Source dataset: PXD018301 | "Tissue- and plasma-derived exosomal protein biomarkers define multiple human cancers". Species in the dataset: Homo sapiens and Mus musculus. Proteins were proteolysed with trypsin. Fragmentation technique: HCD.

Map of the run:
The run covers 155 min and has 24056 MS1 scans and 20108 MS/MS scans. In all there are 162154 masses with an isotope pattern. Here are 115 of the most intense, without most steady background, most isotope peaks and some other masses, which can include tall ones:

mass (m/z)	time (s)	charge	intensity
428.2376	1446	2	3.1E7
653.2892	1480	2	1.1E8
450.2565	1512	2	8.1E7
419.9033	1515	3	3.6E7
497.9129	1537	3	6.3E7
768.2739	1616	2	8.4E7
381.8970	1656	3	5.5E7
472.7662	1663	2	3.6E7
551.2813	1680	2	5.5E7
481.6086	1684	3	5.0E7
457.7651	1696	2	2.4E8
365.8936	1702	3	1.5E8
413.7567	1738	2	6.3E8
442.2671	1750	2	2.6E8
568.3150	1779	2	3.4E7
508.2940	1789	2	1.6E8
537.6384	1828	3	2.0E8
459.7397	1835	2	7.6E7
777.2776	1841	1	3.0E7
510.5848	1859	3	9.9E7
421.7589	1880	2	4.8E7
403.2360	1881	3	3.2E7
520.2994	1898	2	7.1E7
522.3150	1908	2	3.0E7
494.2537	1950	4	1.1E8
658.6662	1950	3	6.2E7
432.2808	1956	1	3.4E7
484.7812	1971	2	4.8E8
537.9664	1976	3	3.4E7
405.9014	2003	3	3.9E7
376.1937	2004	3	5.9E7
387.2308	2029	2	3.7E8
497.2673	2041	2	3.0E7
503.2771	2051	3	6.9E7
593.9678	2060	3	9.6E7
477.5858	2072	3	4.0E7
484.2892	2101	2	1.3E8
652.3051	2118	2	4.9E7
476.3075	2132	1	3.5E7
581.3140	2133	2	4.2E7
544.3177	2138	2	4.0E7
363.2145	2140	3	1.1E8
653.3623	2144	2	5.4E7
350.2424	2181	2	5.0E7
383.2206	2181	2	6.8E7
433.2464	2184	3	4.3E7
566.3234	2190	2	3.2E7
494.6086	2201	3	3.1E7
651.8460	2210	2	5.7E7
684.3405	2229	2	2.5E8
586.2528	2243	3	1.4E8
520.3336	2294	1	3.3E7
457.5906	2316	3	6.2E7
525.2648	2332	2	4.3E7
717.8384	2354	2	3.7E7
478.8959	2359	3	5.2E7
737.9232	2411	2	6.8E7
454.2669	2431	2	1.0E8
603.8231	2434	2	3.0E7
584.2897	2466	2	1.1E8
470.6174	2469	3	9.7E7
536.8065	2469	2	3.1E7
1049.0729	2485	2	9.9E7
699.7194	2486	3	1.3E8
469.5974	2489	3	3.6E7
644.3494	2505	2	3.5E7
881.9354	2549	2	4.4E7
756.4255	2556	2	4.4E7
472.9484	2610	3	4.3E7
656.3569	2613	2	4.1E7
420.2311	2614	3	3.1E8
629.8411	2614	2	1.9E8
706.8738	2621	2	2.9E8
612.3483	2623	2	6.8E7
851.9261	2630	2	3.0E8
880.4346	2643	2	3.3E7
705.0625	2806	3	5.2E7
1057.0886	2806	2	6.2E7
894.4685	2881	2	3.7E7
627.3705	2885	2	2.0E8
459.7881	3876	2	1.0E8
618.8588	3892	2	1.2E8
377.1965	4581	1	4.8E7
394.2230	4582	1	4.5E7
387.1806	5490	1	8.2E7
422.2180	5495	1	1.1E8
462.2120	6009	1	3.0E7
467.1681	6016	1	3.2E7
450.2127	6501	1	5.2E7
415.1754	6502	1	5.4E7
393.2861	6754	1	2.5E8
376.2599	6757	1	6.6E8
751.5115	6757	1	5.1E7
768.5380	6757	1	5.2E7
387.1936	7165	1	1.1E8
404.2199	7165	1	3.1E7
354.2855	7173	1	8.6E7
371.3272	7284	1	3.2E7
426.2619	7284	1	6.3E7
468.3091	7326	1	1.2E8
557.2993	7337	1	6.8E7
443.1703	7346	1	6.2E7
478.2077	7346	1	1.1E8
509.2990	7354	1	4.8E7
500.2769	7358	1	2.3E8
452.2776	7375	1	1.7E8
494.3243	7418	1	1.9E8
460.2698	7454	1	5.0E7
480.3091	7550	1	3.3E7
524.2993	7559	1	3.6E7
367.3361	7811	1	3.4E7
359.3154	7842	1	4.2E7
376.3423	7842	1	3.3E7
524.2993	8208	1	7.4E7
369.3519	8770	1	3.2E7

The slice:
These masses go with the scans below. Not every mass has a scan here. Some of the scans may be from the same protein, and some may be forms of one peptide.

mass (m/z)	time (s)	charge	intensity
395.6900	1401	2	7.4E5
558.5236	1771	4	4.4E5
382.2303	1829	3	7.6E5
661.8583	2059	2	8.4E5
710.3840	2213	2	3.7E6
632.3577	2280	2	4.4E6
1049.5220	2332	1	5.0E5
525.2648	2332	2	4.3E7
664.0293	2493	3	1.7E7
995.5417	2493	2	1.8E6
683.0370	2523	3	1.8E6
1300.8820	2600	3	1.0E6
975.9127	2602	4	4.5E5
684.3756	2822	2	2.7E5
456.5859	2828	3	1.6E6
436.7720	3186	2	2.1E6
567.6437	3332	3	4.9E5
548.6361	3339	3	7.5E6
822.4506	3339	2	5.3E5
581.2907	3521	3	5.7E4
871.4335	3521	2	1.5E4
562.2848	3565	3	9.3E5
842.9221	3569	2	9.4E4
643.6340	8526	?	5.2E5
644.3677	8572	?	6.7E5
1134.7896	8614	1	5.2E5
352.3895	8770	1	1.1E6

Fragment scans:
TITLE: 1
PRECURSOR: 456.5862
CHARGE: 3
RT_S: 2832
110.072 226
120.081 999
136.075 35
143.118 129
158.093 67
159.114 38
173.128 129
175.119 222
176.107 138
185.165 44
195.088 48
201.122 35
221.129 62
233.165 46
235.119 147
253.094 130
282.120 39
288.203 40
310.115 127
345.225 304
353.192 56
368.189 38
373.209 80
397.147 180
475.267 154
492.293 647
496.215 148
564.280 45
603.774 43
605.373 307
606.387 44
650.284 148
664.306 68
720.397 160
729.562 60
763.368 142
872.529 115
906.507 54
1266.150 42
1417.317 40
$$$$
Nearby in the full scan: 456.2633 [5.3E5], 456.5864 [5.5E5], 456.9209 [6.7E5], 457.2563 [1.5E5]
Match: VSGHDPGLIFGIR
Chance of being right: 0.99
Source protein: Env polyprotein (Mela, Q04586, Mus musculus)
Assigned peaks:
m/z 175.119: y1
m/z 288.203: y2
m/z 345.225: y3
m/z 492.293: y4
m/z 605.373: y5
m/z 872.529: y8
m/z 496.215: b5
m/z 650.284: b7
m/z 763.368: b8
m/z 158.093: y1-NH3
m/z 475.267: y4-NH3
m/z 159.114: a2
m/z 195.088: GH internal
m/z 253.094: HD internal
m/z 282.120: SGH internal
m/z 310.115: GHD internal
m/z 397.147: SGHD internal
m/z 110.072: imm(H)
m/z 120.081: imm(F)

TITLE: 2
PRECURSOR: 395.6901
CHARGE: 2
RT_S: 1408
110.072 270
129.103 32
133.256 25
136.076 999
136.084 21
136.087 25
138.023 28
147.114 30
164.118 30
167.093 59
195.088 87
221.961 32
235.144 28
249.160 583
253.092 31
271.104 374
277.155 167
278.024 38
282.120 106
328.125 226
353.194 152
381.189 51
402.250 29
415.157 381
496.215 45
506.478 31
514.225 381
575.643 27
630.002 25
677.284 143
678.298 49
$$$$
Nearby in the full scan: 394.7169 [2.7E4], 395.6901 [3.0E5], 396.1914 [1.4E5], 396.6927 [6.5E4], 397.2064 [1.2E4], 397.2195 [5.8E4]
Match: LYVSGHD
Chance of being right: 0.99
Source protein: Env polyprotein (Mela, Q04586, Mus musculus)
Assigned peaks:
m/z 271.104: y2
m/z 328.125: y3
m/z 415.157: y4
m/z 514.225: y5
m/z 677.284: y6
m/z 277.155: b2
m/z 253.092: y2-H2O
m/z 496.215: y5-H2O
m/z 249.160: a2
m/z 167.093: GH-CO internal
m/z 195.088: GH internal
m/z 282.120: SGH internal
m/z 381.189: VSGH internal
m/z 110.072: imm(H)
m/z 136.076: imm(Y)

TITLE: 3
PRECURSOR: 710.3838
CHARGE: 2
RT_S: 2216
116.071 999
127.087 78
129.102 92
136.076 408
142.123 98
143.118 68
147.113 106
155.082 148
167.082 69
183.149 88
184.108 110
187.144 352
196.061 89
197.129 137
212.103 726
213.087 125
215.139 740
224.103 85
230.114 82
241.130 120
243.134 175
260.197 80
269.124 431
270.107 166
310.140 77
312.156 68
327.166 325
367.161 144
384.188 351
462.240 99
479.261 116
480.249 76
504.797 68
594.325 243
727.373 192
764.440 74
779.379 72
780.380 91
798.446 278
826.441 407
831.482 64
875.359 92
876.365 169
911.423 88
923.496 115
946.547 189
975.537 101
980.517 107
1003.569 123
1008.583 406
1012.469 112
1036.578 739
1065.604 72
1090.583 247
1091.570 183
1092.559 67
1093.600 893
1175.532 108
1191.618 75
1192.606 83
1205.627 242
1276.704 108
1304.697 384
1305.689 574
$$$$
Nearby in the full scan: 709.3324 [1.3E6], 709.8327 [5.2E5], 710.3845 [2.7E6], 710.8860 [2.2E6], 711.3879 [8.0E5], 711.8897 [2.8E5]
Match: ITDSGPRVPIGPNP
Chance of being right: 0.99
Source protein: Env polyprotein (Mela, Q04586, Mus musculus)
Assigned peaks:
m/z 116.071: y1
m/z 230.114: y2
m/z 327.166: y3
m/z 384.188: y4
m/z 594.325: y6
m/z 946.547: y9
m/z 1003.569: y10
m/z 1205.627: y12
m/z 215.139: b2
m/z 727.373: b7
m/z 826.441: b8
m/z 923.496: b9
m/z 1036.578: b10
m/z 1093.600: b11
m/z 1304.697: b13
m/z 212.103: y2-H2O
m/z 213.087: y2-NH3
m/z 310.140: y3-NH3
m/z 367.161: y4-NH3
m/z 480.249: y5-NH3
m/z 197.129: b2-H2O
m/z 312.156: b3-H2O
m/z 187.144: a2
m/z 798.446: a8
m/z 1008.583: a10
m/z 1065.604: a11
m/z 1276.704: a13
m/z 127.087: GP-CO internal
m/z 155.082: GP internal
m/z 269.124: GPN internal
m/z 479.261: PIGPN internal

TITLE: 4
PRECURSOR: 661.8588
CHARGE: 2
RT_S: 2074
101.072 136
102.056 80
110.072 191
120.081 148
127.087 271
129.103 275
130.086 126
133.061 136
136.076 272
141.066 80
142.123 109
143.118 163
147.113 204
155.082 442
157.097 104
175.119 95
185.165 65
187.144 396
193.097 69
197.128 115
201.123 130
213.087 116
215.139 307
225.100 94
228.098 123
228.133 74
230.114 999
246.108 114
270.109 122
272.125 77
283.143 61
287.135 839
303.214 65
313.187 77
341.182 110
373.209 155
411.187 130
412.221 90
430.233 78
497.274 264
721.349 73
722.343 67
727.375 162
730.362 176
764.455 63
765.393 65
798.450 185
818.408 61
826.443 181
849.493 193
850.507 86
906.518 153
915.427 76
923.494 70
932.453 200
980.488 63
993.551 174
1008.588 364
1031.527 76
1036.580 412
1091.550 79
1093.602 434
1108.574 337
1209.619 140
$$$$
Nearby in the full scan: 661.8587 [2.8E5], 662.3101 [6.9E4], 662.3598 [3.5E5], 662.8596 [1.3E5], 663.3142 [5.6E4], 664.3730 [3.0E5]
Compared with scan 3, the neutral mass is about 97.05 Da lighter. Recurring here: scan 3's b2, b7, b8, b9, b10 and b11. Shifted by that mass: scan 3's y2 to 133.061 (y1 here), y3 to 230.114 (y2 here), y4 to 287.135 (y3 here), y6 to 497.274 (y5 here), y9 to 849.493 (y8 here).
Match: ITDSGPRVPIGPN
Chance of being right: 0.99
Source protein: Env polyprotein (Mela, Q04586, Mus musculus)
Assigned peaks:
m/z 133.061: y1
m/z 230.114: y2
m/z 287.135: y3
m/z 497.274: y5
m/z 849.493: y8
m/z 906.518: y9
m/z 993.551: y10
m/z 1108.574: y11
m/z 1209.619: y12
m/z 215.139: b2
m/z 727.375: b7
m/z 826.443: b8
m/z 923.494: b9
m/z 1036.580: b10
m/z 1093.602: b11
m/z 213.087: y2-NH3
m/z 270.109: y3-NH3
m/z 1091.550: y11-NH3
m/z 197.128: b2-H2O
m/z 187.144: a2
m/z 798.450: a8
m/z 1008.588: a10
m/z 127.087: GP-CO internal
m/z 155.082: GP internal

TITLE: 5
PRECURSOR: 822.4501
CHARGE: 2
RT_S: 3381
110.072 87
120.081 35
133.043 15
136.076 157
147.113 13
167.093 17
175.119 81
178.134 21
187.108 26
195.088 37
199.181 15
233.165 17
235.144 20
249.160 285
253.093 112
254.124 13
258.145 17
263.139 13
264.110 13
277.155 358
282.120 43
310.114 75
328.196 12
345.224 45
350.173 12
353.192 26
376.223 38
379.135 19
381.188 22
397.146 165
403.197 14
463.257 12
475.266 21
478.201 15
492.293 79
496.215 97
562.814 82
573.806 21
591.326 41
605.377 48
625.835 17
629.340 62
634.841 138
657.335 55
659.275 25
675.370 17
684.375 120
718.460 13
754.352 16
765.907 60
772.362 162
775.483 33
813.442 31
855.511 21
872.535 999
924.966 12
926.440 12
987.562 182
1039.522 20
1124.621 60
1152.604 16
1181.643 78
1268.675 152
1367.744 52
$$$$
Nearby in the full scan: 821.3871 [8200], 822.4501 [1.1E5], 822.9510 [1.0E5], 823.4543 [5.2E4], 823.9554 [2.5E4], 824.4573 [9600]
Against scan 1, the neutral mass is about 276.15 Da heavier. Shared peaks include that scan's y1, y3, y4, y5 and y8. Shifted by that mass: that scan's b5 to 772.362 (b7 here), b7 to 926.440 (b9 here), b8 to 1039.522 (b10 here).
Match: LYVSGHDPGLIFGIR
Chance of being right: 0.99
Source protein: Env polyprotein (Mela, Q04586, Mus musculus)
Assigned peaks:
m/z 175.119: y1
m/z 345.224: y3
m/z 492.293: y4
m/z 605.377: y5
m/z 718.460: y6
m/z 775.483: y7
m/z 872.535: y8
m/z 987.562: y9
m/z 1124.621: y10
m/z 562.814: y10^2
m/z 1181.643: y11
m/z 591.326: y11^2
m/z 1268.675: y12
m/z 634.841: y12^2
m/z 1367.744: y13
m/z 684.375: y13^2
m/z 765.907: y14^2
m/z 277.155: b2
m/z 376.223: b3
m/z 463.257: b4
m/z 657.335: b6
m/z 772.362: b7
m/z 926.440: b9
m/z 1039.522: b10
m/z 1152.604: b11
m/z 328.196: y3-NH3
m/z 475.266: y4-NH3
m/z 855.511: y8-NH3
m/z 625.835: y12-H2O^2
m/z 675.370: y13-H2O^2
m/z 754.352: b7-H2O
m/z 249.160: a2
m/z 629.340: a6
m/z 813.442: prec-H2O^2
m/z 167.093: GH-CO internal
m/z 187.108: VS internal
m/z 195.088: GH internal
m/z 235.144: YV-CO internal
m/z 253.093: HD internal
m/z 263.139: YV internal
m/z 264.110: SGH-H2O internal
m/z 282.120: SGH internal
m/z 310.114: GHD internal
m/z 350.173: YVS internal
m/z 381.188: VSGH internal
m/z 397.146: SGHD internal
m/z 110.072: imm(H)
m/z 120.081: imm(F)
m/z 136.076: imm(Y)

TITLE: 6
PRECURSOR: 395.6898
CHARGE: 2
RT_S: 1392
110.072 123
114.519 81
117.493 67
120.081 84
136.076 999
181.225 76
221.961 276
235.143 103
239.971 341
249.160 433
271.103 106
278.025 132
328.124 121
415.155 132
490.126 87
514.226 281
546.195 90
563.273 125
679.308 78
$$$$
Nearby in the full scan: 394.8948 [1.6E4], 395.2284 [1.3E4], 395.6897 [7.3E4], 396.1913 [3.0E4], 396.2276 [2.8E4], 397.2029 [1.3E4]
Same precursor as scan 2 and at about the same time. Shared peaks include scan 2's y2, y3, y4 and y5.
Match: LYVSGHD
Chance of being right: 0.98
Source protein: Env polyprotein (Mela, Q04586, Mus musculus)
Assigned peaks:
m/z 271.103: y2
m/z 328.124: y3
m/z 415.155: y4
m/z 514.226: y5
m/z 249.160: a2
m/z 110.072: imm(H)
m/z 136.076: imm(Y)

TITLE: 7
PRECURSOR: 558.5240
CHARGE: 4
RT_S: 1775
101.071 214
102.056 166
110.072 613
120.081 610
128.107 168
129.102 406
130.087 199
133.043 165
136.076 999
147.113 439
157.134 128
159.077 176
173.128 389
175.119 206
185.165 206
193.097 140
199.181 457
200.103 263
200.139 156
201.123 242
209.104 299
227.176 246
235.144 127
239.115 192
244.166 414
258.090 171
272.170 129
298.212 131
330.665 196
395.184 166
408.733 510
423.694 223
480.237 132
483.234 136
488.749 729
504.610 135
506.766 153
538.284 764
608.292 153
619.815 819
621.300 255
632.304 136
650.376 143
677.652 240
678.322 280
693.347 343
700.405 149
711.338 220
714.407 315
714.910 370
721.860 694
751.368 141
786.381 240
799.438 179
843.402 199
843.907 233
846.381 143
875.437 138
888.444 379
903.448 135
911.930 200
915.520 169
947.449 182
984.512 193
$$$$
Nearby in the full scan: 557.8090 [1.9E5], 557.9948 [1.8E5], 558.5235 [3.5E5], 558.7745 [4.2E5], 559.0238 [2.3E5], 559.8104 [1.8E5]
Match: VTHAHNEGFYVC(+57.02)PGPHRPR
Chance of being right: 0.99
Source protein: Env polyprotein (Mela, Q04586, Mus musculus)
Assigned peaks:
m/z 175.119: y1
m/z 272.170: y2
m/z 408.733: y7^2
m/z 488.749: y8^2
m/z 538.284: y9^2
m/z 619.815: y10^2
m/z 693.347: y11^2
m/z 721.860: y12^2
m/z 786.381: y13^2
m/z 843.402: y14^2
m/z 911.930: y15^2
m/z 608.292: y15^3
m/z 947.449: y16^2
m/z 677.652: y17^3
m/z 711.338: y18^3
m/z 201.123: b2
m/z 330.665: b6^2
m/z 395.184: b7^2
m/z 846.381: b8
m/z 423.694: b8^2
m/z 799.438: y7-NH3
m/z 480.237: y8-NH3^2
m/z 173.128: a2
m/z 209.104: HA internal
m/z 239.115: TH internal
m/z 258.090: C(+57.02)P internal
m/z 102.056: imm(E)
m/z 110.072: imm(H)
m/z 120.081: imm(F)
m/z 133.043: imm(C(cam))
m/z 136.076: imm(Y)
m/z 843.907: y14^2 isotope

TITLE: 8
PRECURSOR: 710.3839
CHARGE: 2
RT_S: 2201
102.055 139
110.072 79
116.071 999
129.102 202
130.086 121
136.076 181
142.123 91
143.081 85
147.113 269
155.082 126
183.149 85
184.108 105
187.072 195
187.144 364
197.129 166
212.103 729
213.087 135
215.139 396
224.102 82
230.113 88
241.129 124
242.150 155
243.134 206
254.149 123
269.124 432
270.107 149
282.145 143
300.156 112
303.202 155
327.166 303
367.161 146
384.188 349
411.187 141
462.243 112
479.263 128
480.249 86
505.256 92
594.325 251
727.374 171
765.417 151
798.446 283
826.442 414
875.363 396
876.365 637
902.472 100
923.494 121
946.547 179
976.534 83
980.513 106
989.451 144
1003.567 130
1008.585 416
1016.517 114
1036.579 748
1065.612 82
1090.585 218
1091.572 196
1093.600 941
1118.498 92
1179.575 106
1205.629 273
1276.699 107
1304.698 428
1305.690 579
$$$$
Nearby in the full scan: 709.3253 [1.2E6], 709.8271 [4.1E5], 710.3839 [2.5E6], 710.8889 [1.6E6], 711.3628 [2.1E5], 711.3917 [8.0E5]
The same precursor as scan 3 and at about the same time. Shared peaks include that scan's y1, y2, y3, y4, y6, y9, y10 and y12.
Match: ITDSGPRVPIGPNP
Chance of being right: 0.99
Source protein: Env polyprotein (Mela, Q04586, Mus musculus)
Assigned peaks:
m/z 116.071: y1
m/z 230.113: y2
m/z 327.166: y3
m/z 384.188: y4
m/z 594.325: y6
m/z 946.547: y9
m/z 1003.567: y10
m/z 1205.629: y12
m/z 215.139: b2
m/z 727.374: b7
m/z 826.442: b8
m/z 923.494: b9
m/z 1036.579: b10
m/z 1093.600: b11
m/z 1304.698: b13
m/z 212.103: y2-H2O
m/z 213.087: y2-NH3
m/z 367.161: y4-NH3
m/z 480.249: y5-NH3
m/z 197.129: b2-H2O
m/z 187.144: a2
m/z 798.446: a8
m/z 1008.585: a10
m/z 1065.612: a11
m/z 1276.699: a13
m/z 155.082: GP internal
m/z 269.124: GPN internal
m/z 479.263: PIGPN internal
m/z 1305.690: b13 isotope

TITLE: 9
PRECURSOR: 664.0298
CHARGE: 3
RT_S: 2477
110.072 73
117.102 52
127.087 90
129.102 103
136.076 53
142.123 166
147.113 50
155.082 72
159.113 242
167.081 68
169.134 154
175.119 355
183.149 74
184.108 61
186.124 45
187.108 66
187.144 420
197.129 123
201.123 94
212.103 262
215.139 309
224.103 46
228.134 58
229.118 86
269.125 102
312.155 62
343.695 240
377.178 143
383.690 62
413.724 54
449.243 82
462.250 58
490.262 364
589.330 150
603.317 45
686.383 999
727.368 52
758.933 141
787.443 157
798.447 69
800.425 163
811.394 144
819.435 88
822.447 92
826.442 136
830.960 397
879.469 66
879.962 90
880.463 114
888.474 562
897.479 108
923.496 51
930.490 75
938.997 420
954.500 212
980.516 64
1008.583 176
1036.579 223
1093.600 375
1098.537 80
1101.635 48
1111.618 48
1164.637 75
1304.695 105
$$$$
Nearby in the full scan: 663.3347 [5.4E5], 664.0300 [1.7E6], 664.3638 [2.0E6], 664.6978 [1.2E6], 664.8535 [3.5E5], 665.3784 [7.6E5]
Compared with scan 8, the neutral mass is about 570.31 Da heavier. Recurring here: that scan's b2, b7, b8, b9, b10, b11 and b13. Moved by the same mass: scan 8's y1 to 686.383 (y6 here), y2 to 800.425 (y7 here), y3 to 897.479 (y8 here), y4 to 954.500 (y9 here), y6 to 1164.637 (y11 here).
Match: ITDSGPRVPIGPNPVLSDR
Chance of being right: 0.99
Source protein: Env polyprotein (Mela, Q04586, Mus musculus)
Assigned peaks:
m/z 175.119: y1
m/z 377.178: y3
m/z 490.262: y4
m/z 589.330: y5
m/z 686.383: y6
m/z 343.695: y6^2
m/z 800.425: y7
m/z 897.479: y8
m/z 449.243: y8^2
m/z 954.500: y9
m/z 1164.637: y11
m/z 758.933: y14^2
m/z 787.443: y15^2
m/z 830.960: y16^2
m/z 888.474: y17^2
m/z 938.997: y18^2
m/z 215.139: b2
m/z 727.368: b7
m/z 826.442: b8
m/z 413.724: b8^2
m/z 923.496: b9
m/z 462.250: b9^2
m/z 1036.579: b10
m/z 1093.600: b11
m/z 1304.695: b13
m/z 879.469: y8-H2O
m/z 822.447: y16-NH3^2
m/z 879.962: y17-NH3^2
m/z 930.490: y18-NH3^2
m/z 197.129: b2-H2O
m/z 312.155: b3-H2O
m/z 798.447: b16-H2O^2
m/z 187.144: a2
m/z 1008.583: a10
m/z 127.087: GP-CO internal
m/z 155.082: GP internal
m/z 184.108: PN-CO internal
m/z 201.123: LS internal
m/z 212.103: PN internal
m/z 269.125: GPN internal
m/z 880.463: y17-NH3^2 isotope

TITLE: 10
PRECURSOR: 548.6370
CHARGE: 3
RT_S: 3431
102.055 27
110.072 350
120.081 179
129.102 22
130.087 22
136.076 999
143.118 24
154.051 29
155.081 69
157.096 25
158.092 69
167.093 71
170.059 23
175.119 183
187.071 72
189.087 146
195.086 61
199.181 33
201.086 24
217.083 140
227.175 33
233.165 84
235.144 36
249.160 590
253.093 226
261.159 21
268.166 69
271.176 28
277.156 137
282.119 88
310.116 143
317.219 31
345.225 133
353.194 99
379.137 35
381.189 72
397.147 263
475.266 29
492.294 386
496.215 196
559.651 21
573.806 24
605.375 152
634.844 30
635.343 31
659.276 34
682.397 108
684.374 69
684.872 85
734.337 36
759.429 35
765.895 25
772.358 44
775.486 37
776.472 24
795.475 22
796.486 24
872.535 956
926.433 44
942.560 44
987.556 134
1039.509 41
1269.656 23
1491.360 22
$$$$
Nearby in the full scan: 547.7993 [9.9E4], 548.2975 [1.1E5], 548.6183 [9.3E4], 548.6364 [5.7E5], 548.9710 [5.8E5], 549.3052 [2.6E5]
Same neutral mass as scan 5, at another charge. Shared peaks include that scan's y4, y5, y7, y8, y9, y12^2, y13^2 and y14^2.
Match: LYVSGHDPGLIFGIR
Chance of being right: 0.99
Source protein: Env polyprotein (Mela, Q04586, Mus musculus)
Assigned peaks:
m/z 175.119: y1
m/z 345.225: y3
m/z 492.294: y4
m/z 605.375: y5
m/z 775.486: y7
m/z 872.535: y8
m/z 987.556: y9
m/z 634.844: y12^2
m/z 684.374: y13^2
m/z 765.895: y14^2
m/z 277.156: b2
m/z 772.358: b7
m/z 926.433: b9
m/z 1039.509: b10
m/z 158.092: y1-NH3
m/z 271.176: y2-NH3
m/z 475.266: y4-NH3
m/z 249.160: a2
m/z 155.081: PG internal
m/z 167.093: GH-CO internal
m/z 195.086: GH internal
m/z 199.181: LI-CO internal
m/z 227.175: LI internal
m/z 233.165: IF-CO internal
m/z 253.093: HD internal
m/z 261.159: IF internal
m/z 268.166: PGL internal
m/z 282.119: SGH internal
m/z 310.116: GHD internal
m/z 381.189: VSGH internal
m/z 397.147: SGHD internal
m/z 110.072: imm(H)
m/z 120.081: imm(F)
m/z 136.076: imm(Y)
m/z 635.343: y12^2 isotope
m/z 684.872: y13^2 isotope

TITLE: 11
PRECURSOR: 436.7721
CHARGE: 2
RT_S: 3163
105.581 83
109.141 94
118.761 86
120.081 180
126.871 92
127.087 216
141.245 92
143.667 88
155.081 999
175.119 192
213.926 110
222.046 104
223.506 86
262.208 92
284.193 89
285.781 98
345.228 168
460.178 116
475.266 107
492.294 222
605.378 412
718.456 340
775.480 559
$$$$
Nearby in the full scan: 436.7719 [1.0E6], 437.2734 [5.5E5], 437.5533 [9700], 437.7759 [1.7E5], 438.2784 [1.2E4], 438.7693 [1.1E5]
Compared with scan 1, the neutral mass is about 495.21 Da lighter. The peaks in common include that scan's y1, y3, y4 and y5. Shifted by that mass: that scan's b7 to 155.081 (b2 here).
Match: PGLIFGIR
Chance of being right: 0.99
Source protein: Env polyprotein (Mela, Q04586, Mus musculus)
Assigned peaks:
m/z 175.119: y1
m/z 345.228: y3
m/z 492.294: y4
m/z 605.378: y5
m/z 718.456: y6
m/z 775.480: y7
m/z 155.081: b2
m/z 475.266: y4-NH3
m/z 127.087: a2
m/z 120.081: imm(F)

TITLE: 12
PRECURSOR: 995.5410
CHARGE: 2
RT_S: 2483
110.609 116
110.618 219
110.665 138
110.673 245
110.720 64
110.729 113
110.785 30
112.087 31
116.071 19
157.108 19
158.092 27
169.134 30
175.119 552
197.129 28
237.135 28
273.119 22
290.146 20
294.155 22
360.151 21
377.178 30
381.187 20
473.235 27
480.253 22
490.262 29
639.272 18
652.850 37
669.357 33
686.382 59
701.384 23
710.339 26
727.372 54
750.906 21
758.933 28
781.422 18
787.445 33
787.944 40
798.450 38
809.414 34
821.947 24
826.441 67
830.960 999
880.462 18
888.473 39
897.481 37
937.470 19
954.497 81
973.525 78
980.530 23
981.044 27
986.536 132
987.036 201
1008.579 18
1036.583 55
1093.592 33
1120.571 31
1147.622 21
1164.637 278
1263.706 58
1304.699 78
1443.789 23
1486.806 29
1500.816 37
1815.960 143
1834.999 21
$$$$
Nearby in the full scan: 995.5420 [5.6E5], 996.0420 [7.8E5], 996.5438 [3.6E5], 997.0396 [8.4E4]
Same neutral mass as scan 9, in a different charge state and at about the same time. The peaks in common include that scan's y6, y8, y9, y11, y14^2, y15^2, y16^2 and y17^2.
Match: ITDSGPRVPIGPNPVLSDR
Chance of being right: 0.99
Source protein: Env polyprotein (Mela, Q04586, Mus musculus)
Assigned peaks:
m/z 175.119: y1
m/z 290.146: y2
m/z 377.178: y3
m/z 490.262: y4
m/z 686.382: y6
m/z 897.481: y8
m/z 954.497: y9
m/z 1164.637: y11
m/z 1263.706: y12
m/z 758.933: y14^2
m/z 787.445: y15^2
m/z 830.960: y16^2
m/z 888.473: y17^2
m/z 727.372: b7
m/z 826.441: b8
m/z 1036.583: b10
m/z 1093.592: b11
m/z 1304.699: b13
m/z 652.850: b13^2
m/z 701.384: b14^2
m/z 1500.816: b15
m/z 750.906: b15^2
m/z 1815.960: b18
m/z 157.108: y1-H2O
m/z 158.092: y1-NH3
m/z 273.119: y2-NH3
m/z 360.151: y3-NH3
m/z 473.235: y4-NH3
m/z 669.357: y6-NH3
m/z 937.470: y9-NH3
m/z 197.129: b2-H2O
m/z 809.414: b8-NH3
m/z 798.450: b16-H2O^2
m/z 1008.579: a10
m/z 986.536: prec-H2O^2
m/z 112.087: imm(R-NH3)
m/z 787.944: y15^2 isotope
m/z 987.036: prec-H2O^2 isotope

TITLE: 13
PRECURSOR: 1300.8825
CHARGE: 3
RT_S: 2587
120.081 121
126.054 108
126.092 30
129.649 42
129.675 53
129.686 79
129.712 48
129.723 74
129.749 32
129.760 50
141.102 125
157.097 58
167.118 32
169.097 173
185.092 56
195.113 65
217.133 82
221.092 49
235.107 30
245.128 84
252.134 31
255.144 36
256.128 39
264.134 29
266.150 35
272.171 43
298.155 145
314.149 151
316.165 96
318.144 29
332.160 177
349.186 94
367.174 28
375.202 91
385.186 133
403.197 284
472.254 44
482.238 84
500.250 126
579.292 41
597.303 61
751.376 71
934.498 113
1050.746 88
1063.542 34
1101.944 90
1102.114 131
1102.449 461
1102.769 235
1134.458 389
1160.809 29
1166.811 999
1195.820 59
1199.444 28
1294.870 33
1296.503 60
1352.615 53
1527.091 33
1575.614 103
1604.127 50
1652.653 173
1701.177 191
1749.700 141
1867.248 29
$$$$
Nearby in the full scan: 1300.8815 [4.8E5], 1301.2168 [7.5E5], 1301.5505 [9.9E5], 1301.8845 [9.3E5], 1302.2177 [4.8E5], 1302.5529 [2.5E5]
Match: APFSPPPGPPC(+57.02)C(+57.02)SGSSDSTSGC(+57.02)SRDC(+57.02)EEPLTSYTPR
Chance of being right: 0.90
Source protein: Env polyprotein (Mela, Q04586, Mus musculus)
Assigned peaks:
m/z 272.171: y2
m/z 934.498: y8
m/z 1063.542: y9
m/z 1352.615: y11
m/z 1527.091: y27^2
m/z 1575.614: y28^2
m/z 1604.127: y29^2
m/z 1652.653: y30^2
m/z 1701.177: y31^2
m/z 1749.700: y32^2
m/z 1195.820: y33^3
m/z 169.097: b2
m/z 316.165: b3
m/z 403.197: b4
m/z 500.250: b5
m/z 597.303: b6
m/z 751.376: b8
m/z 255.144: y2-NH3
m/z 298.155: b3-H2O
m/z 385.186: b4-H2O
m/z 482.238: b5-H2O
m/z 579.292: b6-H2O
m/z 141.102: a2
m/z 375.202: a4
m/z 472.254: a5
m/z 1294.870: prec-H2O^3
m/z 252.134: PPG internal
m/z 314.149: PFS-H2O internal
m/z 332.160: PFS internal
m/z 349.186: PPPG internal
m/z 120.081: imm(F)

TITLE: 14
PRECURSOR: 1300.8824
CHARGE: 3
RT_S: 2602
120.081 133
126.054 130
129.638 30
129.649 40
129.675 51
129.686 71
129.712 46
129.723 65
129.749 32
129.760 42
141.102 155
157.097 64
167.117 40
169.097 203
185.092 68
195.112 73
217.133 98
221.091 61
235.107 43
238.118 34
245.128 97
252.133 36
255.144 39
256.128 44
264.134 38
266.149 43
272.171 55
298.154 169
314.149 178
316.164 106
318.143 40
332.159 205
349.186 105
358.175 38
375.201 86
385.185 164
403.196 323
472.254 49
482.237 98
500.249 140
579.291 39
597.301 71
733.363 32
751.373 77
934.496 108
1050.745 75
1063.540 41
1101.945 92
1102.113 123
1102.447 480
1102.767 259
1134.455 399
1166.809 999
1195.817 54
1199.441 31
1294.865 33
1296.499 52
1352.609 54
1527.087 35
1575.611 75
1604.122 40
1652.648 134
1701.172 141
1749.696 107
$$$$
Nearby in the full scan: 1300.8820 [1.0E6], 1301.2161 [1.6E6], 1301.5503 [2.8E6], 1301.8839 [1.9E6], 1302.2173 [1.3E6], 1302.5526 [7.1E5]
The same precursor as scan 13 and at about the same time. Shared peaks include scan 13's y9, y11, y27^2, y28^2, y29^2, y30^2, y31^2 and y33^3.
Match: APFSPPPGPPC(+57.02)C(+57.02)SGSSDSTSGC(+57.02)SRDC(+57.02)EEPLTSYTPR
Chance of being right: 0.90
Source protein: Env polyprotein (Mela, Q04586, Mus musculus)
Assigned peaks:
m/z 272.171: y2
m/z 934.496: y8
m/z 1063.540: y9
m/z 1352.609: y11
m/z 1527.087: y27^2
m/z 1575.611: y28^2
m/z 1604.122: y29^2
m/z 1652.648: y30^2
m/z 1701.172: y31^2
m/z 1195.817: y33^3
m/z 169.097: b2
m/z 316.164: b3
m/z 403.196: b4
m/z 500.249: b5
m/z 597.301: b6
m/z 751.373: b8
m/z 255.144: y2-NH3
m/z 298.154: b3-H2O
m/z 385.185: b4-H2O
m/z 482.237: b5-H2O
m/z 579.291: b6-H2O
m/z 733.363: b8-H2O
m/z 141.102: a2
m/z 375.201: a4
m/z 472.254: a5
m/z 1294.865: prec-H2O^3
m/z 252.133: PPG internal
m/z 314.149: PFS-H2O internal
m/z 332.159: PFS internal
m/z 349.186: PPPG internal
m/z 120.081: imm(F)

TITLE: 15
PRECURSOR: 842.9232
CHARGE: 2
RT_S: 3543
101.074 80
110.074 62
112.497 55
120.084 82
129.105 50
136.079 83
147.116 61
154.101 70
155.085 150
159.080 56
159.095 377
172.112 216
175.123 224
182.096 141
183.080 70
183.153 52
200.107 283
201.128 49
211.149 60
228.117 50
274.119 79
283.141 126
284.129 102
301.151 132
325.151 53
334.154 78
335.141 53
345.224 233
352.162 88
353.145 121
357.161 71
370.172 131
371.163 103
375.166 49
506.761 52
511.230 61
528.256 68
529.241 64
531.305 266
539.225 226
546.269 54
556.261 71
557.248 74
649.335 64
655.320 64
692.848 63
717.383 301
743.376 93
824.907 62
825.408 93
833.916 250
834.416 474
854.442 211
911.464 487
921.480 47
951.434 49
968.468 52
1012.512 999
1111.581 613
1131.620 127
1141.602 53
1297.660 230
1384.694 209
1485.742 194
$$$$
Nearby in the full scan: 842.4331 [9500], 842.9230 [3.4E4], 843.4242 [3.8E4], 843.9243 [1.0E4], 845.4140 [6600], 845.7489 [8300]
Match: QATSWVTGHWWGLR
Chance of being right: 0.99
Source protein: Env polyprotein (Mela, Q04586, Mus musculus)
Assigned peaks:
m/z 345.224: y3
m/z 531.305: y4
m/z 717.383: y5
m/z 854.442: y6
m/z 911.464: y7
m/z 1012.512: y8
m/z 506.761: y8^2
m/z 1111.581: y9
m/z 1297.660: y10
m/z 649.335: y10^2
m/z 1384.694: y11
m/z 692.848: y11^2
m/z 1485.742: y12
m/z 743.376: y12^2
m/z 301.151: b3
m/z 968.468: b9
m/z 283.141: b3-H2O
m/z 370.172: b4-H2O
m/z 655.320: b6-H2O
m/z 951.434: b9-NH3
m/z 833.916: prec-H2O^2
m/z 834.416: prec-NH3^2
m/z 274.119: SW internal
m/z 375.166: TSW internal

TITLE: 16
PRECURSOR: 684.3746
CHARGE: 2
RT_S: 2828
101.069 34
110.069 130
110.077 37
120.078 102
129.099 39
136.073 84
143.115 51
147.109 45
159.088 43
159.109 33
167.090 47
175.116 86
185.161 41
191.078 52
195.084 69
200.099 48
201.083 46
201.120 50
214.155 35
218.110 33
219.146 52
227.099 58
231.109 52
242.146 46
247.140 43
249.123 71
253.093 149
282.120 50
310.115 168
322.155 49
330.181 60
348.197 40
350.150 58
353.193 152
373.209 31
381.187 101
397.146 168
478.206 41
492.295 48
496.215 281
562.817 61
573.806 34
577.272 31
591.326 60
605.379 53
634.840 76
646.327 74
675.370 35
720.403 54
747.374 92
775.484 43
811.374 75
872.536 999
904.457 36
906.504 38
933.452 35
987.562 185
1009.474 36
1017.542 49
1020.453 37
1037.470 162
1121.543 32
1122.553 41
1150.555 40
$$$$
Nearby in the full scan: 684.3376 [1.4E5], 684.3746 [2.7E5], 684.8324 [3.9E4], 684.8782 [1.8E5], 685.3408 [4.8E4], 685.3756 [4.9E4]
The same neutral mass as scan 1, in a different charge state and at about the same time. Recurring here: scan 1's b5, y1, y4, y5 and y8.
Match: VSGHDPGLIFGIR
Chance of being right: 0.99
Source protein: Env polyprotein (Mela, Q04586, Mus musculus)
Assigned peaks:
m/z 175.116: y1
m/z 492.295: y4
m/z 605.379: y5
m/z 775.484: y7
m/z 872.536: y8
m/z 987.562: y9
m/z 562.817: y10^2
m/z 591.326: y11^2
m/z 634.840: y12^2
m/z 381.187: b4
m/z 496.215: b5
m/z 478.206: b5-H2O
m/z 353.193: a4
m/z 675.370: prec-H2O^2
m/z 253.093: HD internal
m/z 282.120: SGH internal
m/z 310.115: GHD internal
m/z 397.146: SGHD internal
m/z 110.069: imm(H)
m/z 120.078: imm(F)

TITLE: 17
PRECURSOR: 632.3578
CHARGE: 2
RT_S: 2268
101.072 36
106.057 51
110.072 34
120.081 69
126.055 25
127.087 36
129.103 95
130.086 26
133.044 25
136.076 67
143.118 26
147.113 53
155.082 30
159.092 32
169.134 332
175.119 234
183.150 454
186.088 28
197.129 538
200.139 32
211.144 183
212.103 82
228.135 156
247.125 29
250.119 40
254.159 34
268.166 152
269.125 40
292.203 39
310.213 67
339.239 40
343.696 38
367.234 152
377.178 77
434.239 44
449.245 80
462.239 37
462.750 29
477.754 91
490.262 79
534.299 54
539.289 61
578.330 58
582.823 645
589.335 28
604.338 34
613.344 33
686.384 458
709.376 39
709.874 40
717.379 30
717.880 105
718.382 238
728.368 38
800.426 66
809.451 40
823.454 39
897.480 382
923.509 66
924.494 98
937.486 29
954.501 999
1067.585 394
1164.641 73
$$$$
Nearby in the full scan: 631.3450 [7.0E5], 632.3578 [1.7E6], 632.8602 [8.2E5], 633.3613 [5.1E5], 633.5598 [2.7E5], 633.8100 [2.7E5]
Compared with scan 12, the neutral mass is about 726.37 Da lighter. The peaks in common include scan 12's y1, y3, y4, y6, y8, y9 and y11. Moved by the same mass: that scan's b10 to 310.213 (b3 here), b11 to 367.234 (b4 here), b13 to 578.330 (b6 here).
Match: VPIGPNPVLSDR
Chance of being right: 0.99
Source protein: Env polyprotein (Mela, Q04586, Mus musculus)
Assigned peaks:
m/z 175.119: y1
m/z 377.178: y3
m/z 490.262: y4
m/z 589.335: y5
m/z 686.384: y6
m/z 343.696: y6^2
m/z 800.426: y7
m/z 897.480: y8
m/z 449.245: y8^2
m/z 954.501: y9
m/z 477.754: y9^2
m/z 1067.585: y10
m/z 534.299: y10^2
m/z 1164.641: y11
m/z 582.823: y11^2
m/z 197.129: b2
m/z 310.213: b3
m/z 367.234: b4
m/z 578.330: b6
m/z 292.203: b3-H2O
m/z 169.134: a2
m/z 339.239: a4
m/z 127.087: GP-CO internal
m/z 155.082: GP internal
m/z 183.150: PI-CO internal
m/z 211.144: PI internal
m/z 212.103: PN internal
m/z 268.166: PIG internal
m/z 269.125: GPN internal

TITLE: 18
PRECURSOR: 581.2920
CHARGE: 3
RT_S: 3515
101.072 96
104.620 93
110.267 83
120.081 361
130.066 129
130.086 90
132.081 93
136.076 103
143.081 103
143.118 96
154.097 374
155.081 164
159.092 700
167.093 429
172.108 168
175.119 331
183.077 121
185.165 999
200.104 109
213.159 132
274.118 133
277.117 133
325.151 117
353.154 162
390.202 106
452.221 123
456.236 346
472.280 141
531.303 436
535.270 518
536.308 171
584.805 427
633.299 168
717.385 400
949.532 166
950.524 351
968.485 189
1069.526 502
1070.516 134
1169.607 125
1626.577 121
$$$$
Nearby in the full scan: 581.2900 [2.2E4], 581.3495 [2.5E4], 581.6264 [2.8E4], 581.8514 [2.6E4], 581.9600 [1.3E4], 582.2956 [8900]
Relative to scan 15, this peptide measures about 57.02 Da heavier. Recurring here: that scan's y4 and y5. Moved by the same mass, divided by the ion's charge: that scan's y7 to 968.485, y8 to 1069.526, y8^2 to 535.270.
Match: QATSWVTGH(+57.02)WWGLR
Chance of being right: 0.90
Source protein: Env polyprotein (Mela, Q04586, Mus musculus)
Assigned peaks:
m/z 175.119: y1
m/z 531.303: y4
m/z 717.385: y5
m/z 456.236: y6^2
m/z 968.485: y7
m/z 1069.526: y8
m/z 535.270: y8^2
m/z 584.805: y9^2
m/z 200.104: b2
m/z 183.077: b2-NH3
m/z 101.072: a1
m/z 172.108: a2
m/z 274.118: SW internal
m/z 353.154: TGH(+57.02) internal
m/z 159.092: imm(W)

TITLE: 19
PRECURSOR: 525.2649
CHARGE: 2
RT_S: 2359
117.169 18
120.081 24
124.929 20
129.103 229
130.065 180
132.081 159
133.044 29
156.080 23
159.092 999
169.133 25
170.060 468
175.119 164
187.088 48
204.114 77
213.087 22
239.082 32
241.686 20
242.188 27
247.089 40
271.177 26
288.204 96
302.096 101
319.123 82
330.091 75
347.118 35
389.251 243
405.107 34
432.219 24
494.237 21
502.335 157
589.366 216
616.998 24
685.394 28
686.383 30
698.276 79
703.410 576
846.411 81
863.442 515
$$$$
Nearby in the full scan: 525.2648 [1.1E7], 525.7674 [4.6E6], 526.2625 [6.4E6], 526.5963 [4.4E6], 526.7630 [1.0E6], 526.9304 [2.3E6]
Match: WC(+57.02)NSLTIR
Chance of being right: 0.99
Source protein: Env polyprotein (Mela, Q04586, Mus musculus)
Assigned peaks:
m/z 175.119: y1
m/z 288.204: y2
m/z 389.251: y3
m/z 502.335: y4
m/z 589.366: y5
m/z 703.410: y6
m/z 863.442: y7
m/z 347.118: b2
m/z 271.177: y2-NH3
m/z 685.394: y6-H2O
m/z 686.383: y6-NH3
m/z 846.411: y7-NH3
m/z 319.123: a2
m/z 133.044: imm(C(cam))
m/z 159.092: imm(W)

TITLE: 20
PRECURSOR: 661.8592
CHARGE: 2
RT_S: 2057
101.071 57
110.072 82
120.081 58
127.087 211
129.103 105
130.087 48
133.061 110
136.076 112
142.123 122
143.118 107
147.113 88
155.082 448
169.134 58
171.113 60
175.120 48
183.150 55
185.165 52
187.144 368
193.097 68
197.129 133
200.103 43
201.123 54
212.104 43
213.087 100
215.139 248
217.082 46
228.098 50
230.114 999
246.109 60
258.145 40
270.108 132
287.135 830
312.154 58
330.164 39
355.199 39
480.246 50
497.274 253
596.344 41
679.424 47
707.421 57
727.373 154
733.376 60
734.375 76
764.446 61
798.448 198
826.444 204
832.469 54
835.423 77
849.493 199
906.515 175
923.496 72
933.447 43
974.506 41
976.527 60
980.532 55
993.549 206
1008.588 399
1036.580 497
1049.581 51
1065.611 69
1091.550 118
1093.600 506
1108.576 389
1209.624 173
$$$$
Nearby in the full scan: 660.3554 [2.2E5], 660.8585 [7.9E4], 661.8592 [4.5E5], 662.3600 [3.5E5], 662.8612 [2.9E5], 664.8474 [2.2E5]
The same precursor as scan 4 and at about the same time. Recurring here: scan 4's y2, y3, y5, y8, y9, y10, y11 and y12.
Match: ITDSGPRVPIGPN
Chance of being right: 0.99
Source protein: Env polyprotein (Mela, Q04586, Mus musculus)
Assigned peaks:
m/z 133.061: y1
m/z 230.114: y2
m/z 287.135: y3
m/z 497.274: y5
m/z 596.344: y6
m/z 849.493: y8
m/z 906.515: y9
m/z 993.549: y10
m/z 1108.576: y11
m/z 1209.624: y12
m/z 215.139: b2
m/z 330.164: b3
m/z 727.373: b7
m/z 826.444: b8
m/z 923.496: b9
m/z 1036.580: b10
m/z 1093.600: b11
m/z 212.104: y2-H2O
m/z 213.087: y2-NH3
m/z 270.108: y3-NH3
m/z 480.246: y5-NH3
m/z 832.469: y8-NH3
m/z 976.527: y10-NH3
m/z 1091.550: y11-NH3
m/z 197.129: b2-H2O
m/z 312.154: b3-H2O
m/z 187.144: a2
m/z 798.448: a8
m/z 1008.588: a10
m/z 1065.611: a11
m/z 127.087: GP-CO internal
m/z 143.118: IG-CO internal
m/z 155.082: GP internal
m/z 171.113: IG internal
m/z 217.082: TD internal

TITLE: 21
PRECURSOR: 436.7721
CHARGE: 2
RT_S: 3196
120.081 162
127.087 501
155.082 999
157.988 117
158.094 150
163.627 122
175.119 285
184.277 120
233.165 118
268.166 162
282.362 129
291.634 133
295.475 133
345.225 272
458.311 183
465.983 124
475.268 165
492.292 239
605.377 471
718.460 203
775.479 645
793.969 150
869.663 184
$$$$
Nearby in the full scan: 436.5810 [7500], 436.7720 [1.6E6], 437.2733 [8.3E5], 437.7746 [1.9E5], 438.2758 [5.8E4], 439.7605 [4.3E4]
Same precursor as scan 11. Shared peaks include that scan's b2, y1, y3, y4, y5, y6 and y7.
Match: PGLIFGIR
Chance of being right: 0.99
Source protein: Env polyprotein (Mela, Q04586, Mus musculus)
Assigned peaks:
m/z 175.119: y1
m/z 345.225: y3
m/z 492.292: y4
m/z 605.377: y5
m/z 718.460: y6
m/z 775.479: y7
m/z 155.082: b2
m/z 268.166: b3
m/z 158.094: y1-NH3
m/z 475.268: y4-NH3
m/z 127.087: a2
m/z 120.081: imm(F)

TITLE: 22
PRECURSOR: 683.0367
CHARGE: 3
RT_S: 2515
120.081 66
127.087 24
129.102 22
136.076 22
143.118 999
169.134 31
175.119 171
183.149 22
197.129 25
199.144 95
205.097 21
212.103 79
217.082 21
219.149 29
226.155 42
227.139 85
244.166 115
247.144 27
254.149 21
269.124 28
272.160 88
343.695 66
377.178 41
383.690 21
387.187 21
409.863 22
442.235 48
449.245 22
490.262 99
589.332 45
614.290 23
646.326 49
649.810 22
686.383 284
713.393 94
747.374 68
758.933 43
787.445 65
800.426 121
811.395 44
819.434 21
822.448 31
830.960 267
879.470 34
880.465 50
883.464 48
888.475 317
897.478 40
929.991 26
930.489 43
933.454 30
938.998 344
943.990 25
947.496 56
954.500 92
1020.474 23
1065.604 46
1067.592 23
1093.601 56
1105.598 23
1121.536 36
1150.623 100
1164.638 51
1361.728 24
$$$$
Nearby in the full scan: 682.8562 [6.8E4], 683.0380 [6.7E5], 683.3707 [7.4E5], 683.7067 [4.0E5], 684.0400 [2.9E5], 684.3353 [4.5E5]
Relative to scan 9, the neutral mass is about 57.02 Da heavier. Shared peaks include that scan's y8^2, y9, y11, y14^2, y15^2, y16^2, y17^2 and y18^2. Shifted by that mass, divided by the ion's charge: that scan's b2 to 272.160, b8 to 883.464, b8^2 to 442.235, b10 to 1093.601, b11 to 1150.623.
Match: (+57.02)-ITDSGPRVPIGPNPVLSDR
Chance of being right: 0.85
Source protein: Env polyprotein (Mela, Q04586, Mus musculus)
Assigned peaks:
m/z 175.119: y1
m/z 377.178: y3
m/z 490.262: y4
m/z 589.332: y5
m/z 686.383: y6
m/z 343.695: y6^2
m/z 800.426: y7
m/z 897.478: y8
m/z 449.245: y8^2
m/z 954.500: y9
m/z 1067.592: y10
m/z 1164.638: y11
m/z 758.933: y14^2
m/z 787.445: y15^2
m/z 830.960: y16^2
m/z 888.475: y17^2
m/z 938.998: y18^2
m/z 272.160: b2
m/z 387.187: b3
m/z 883.464: b8
m/z 442.235: b8^2
m/z 1093.601: b10
m/z 1150.623: b11
m/z 1361.728: b13
m/z 822.448: y16-NH3^2
m/z 929.991: y18-H2O^2
m/z 930.489: y18-NH3^2
m/z 254.149: b2-H2O
m/z 143.118: a1
m/z 244.166: a2
m/z 1065.604: a10
m/z 169.134: VP-CO internal
m/z 197.129: VP internal
m/z 212.103: PN internal
m/z 217.082: TD internal
m/z 269.124: GPN internal

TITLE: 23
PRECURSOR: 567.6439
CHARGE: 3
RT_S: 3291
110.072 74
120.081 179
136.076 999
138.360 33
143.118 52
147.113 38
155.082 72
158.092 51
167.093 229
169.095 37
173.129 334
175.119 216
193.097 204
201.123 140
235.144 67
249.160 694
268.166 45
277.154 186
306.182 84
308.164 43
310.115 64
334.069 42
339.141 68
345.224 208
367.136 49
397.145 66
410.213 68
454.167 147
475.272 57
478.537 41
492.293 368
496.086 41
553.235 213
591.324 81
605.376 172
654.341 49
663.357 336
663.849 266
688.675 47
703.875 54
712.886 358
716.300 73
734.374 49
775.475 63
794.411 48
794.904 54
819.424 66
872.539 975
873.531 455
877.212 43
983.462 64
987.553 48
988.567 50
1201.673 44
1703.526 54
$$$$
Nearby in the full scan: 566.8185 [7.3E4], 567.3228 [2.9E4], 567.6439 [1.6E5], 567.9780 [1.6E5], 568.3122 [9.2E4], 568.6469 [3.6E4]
Compared with scan 10, this peptide measures about 57.02 Da heavier. The peaks in common include scan 10's b2, y1, y3, y4, y5, y7, y8 and y9. Moved by the same mass, divided by the ion's charge: scan 10's b9 to 983.462, y12^2 to 663.357, y13^2 to 712.886, y14^2 to 794.411.
Match: LYVSGH(+57.02)DPGLIFGIR
Chance of being right: 0.65
Lower-ranked matches: LYVSGHD(+57.02)PGLIFGIR (0.05)
The fragments leave the site open.
Source protein: Env polyprotein (Mela, Q04586, Mus musculus), if the peptide is right
Assigned peaks, assuming the first:
m/z 175.119: y1
m/z 345.224: y3
m/z 492.293: y4
m/z 605.376: y5
m/z 775.475: y7
m/z 872.539: y8
m/z 987.553: y9
m/z 591.324: y10^2
m/z 663.357: y12^2
m/z 712.886: y13^2
m/z 794.411: y14^2
m/z 277.154: b2
m/z 983.462: b9
m/z 158.092: y1-NH3
m/z 475.272: y4-NH3
m/z 654.341: y12-H2O^2
m/z 703.875: y13-H2O^2
m/z 249.160: a2
m/z 155.082: PG internal
m/z 268.166: PGL internal
m/z 310.115: H(+57.02)D internal
m/z 339.141: SGH(+57.02) internal
m/z 367.136: GH(+57.02)D internal
m/z 454.167: SGH(+57.02)D internal
m/z 110.072: imm(H)
m/z 120.081: imm(F)
m/z 136.076: imm(Y)

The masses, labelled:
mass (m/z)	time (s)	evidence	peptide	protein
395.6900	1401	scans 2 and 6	LYVSGHD	Mela
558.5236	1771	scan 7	VTHAHNEGFYVC(+57.02)PGPHRPR	Mela
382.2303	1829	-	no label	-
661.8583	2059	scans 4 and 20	ITDSGPRVPIGPN	Mela
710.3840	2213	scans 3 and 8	ITDSGPRVPIGPNP	Mela
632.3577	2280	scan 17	VPIGPNPVLSDR	Mela
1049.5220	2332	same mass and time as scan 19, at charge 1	WC(+57.02)NSLTIR	Mela
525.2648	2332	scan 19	WC(+57.02)NSLTIR	Mela
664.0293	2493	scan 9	ITDSGPRVPIGPNPVLSDR	Mela
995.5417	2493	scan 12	ITDSGPRVPIGPNPVLSDR	Mela
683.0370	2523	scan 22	(+57.02)-ITDSGPRVPIGPNPVLSDR	Mela
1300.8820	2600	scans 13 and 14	APFSPPPGPPC(+57.02)C(+57.02)SGSSDSTSGC(+57.02)SRDC(+57.02)EEPLTSYTPR	Mela
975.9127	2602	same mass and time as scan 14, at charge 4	APFSPPPGPPC(+57.02)C(+57.02)SGSSDSTSGC(+57.02)SRDC(+57.02)EEPLTSYTPR	Mela
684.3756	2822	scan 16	VSGHDPGLIFGIR	Mela
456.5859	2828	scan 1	VSGHDPGLIFGIR	Mela
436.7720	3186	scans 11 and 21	PGLIFGIR	Mela
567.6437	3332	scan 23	LYVSGH(+57.02)DPGLIFGIR (uncertain)	Mela, if the peptide is right
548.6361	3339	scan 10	LYVSGHDPGLIFGIR	Mela
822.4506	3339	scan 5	LYVSGHDPGLIFGIR	Mela
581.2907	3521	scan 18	QATSWVTGH(+57.02)WWGLR	Mela
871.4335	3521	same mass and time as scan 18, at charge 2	QATSWVTGH(+57.02)WWGLR	Mela
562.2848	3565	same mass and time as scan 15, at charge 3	QATSWVTGHWWGLR	Mela
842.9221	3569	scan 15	QATSWVTGHWWGLR	Mela
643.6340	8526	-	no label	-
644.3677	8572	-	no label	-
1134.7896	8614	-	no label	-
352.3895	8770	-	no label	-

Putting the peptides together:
- Scans 1, 2, 3, 4, 5, 6, 7, 8, 9, 10, 11, 12, 13, 14, 15, 16, 17, 18, 19, 20, 21 and 22: 12 peptides of Env polyprotein (Mela, Q04586, Mus musculus). These scans cover residues 93-128, 141-159, 214-221, 228-256 and 259-277 of its 669 residues. Scan 23 may belong here too.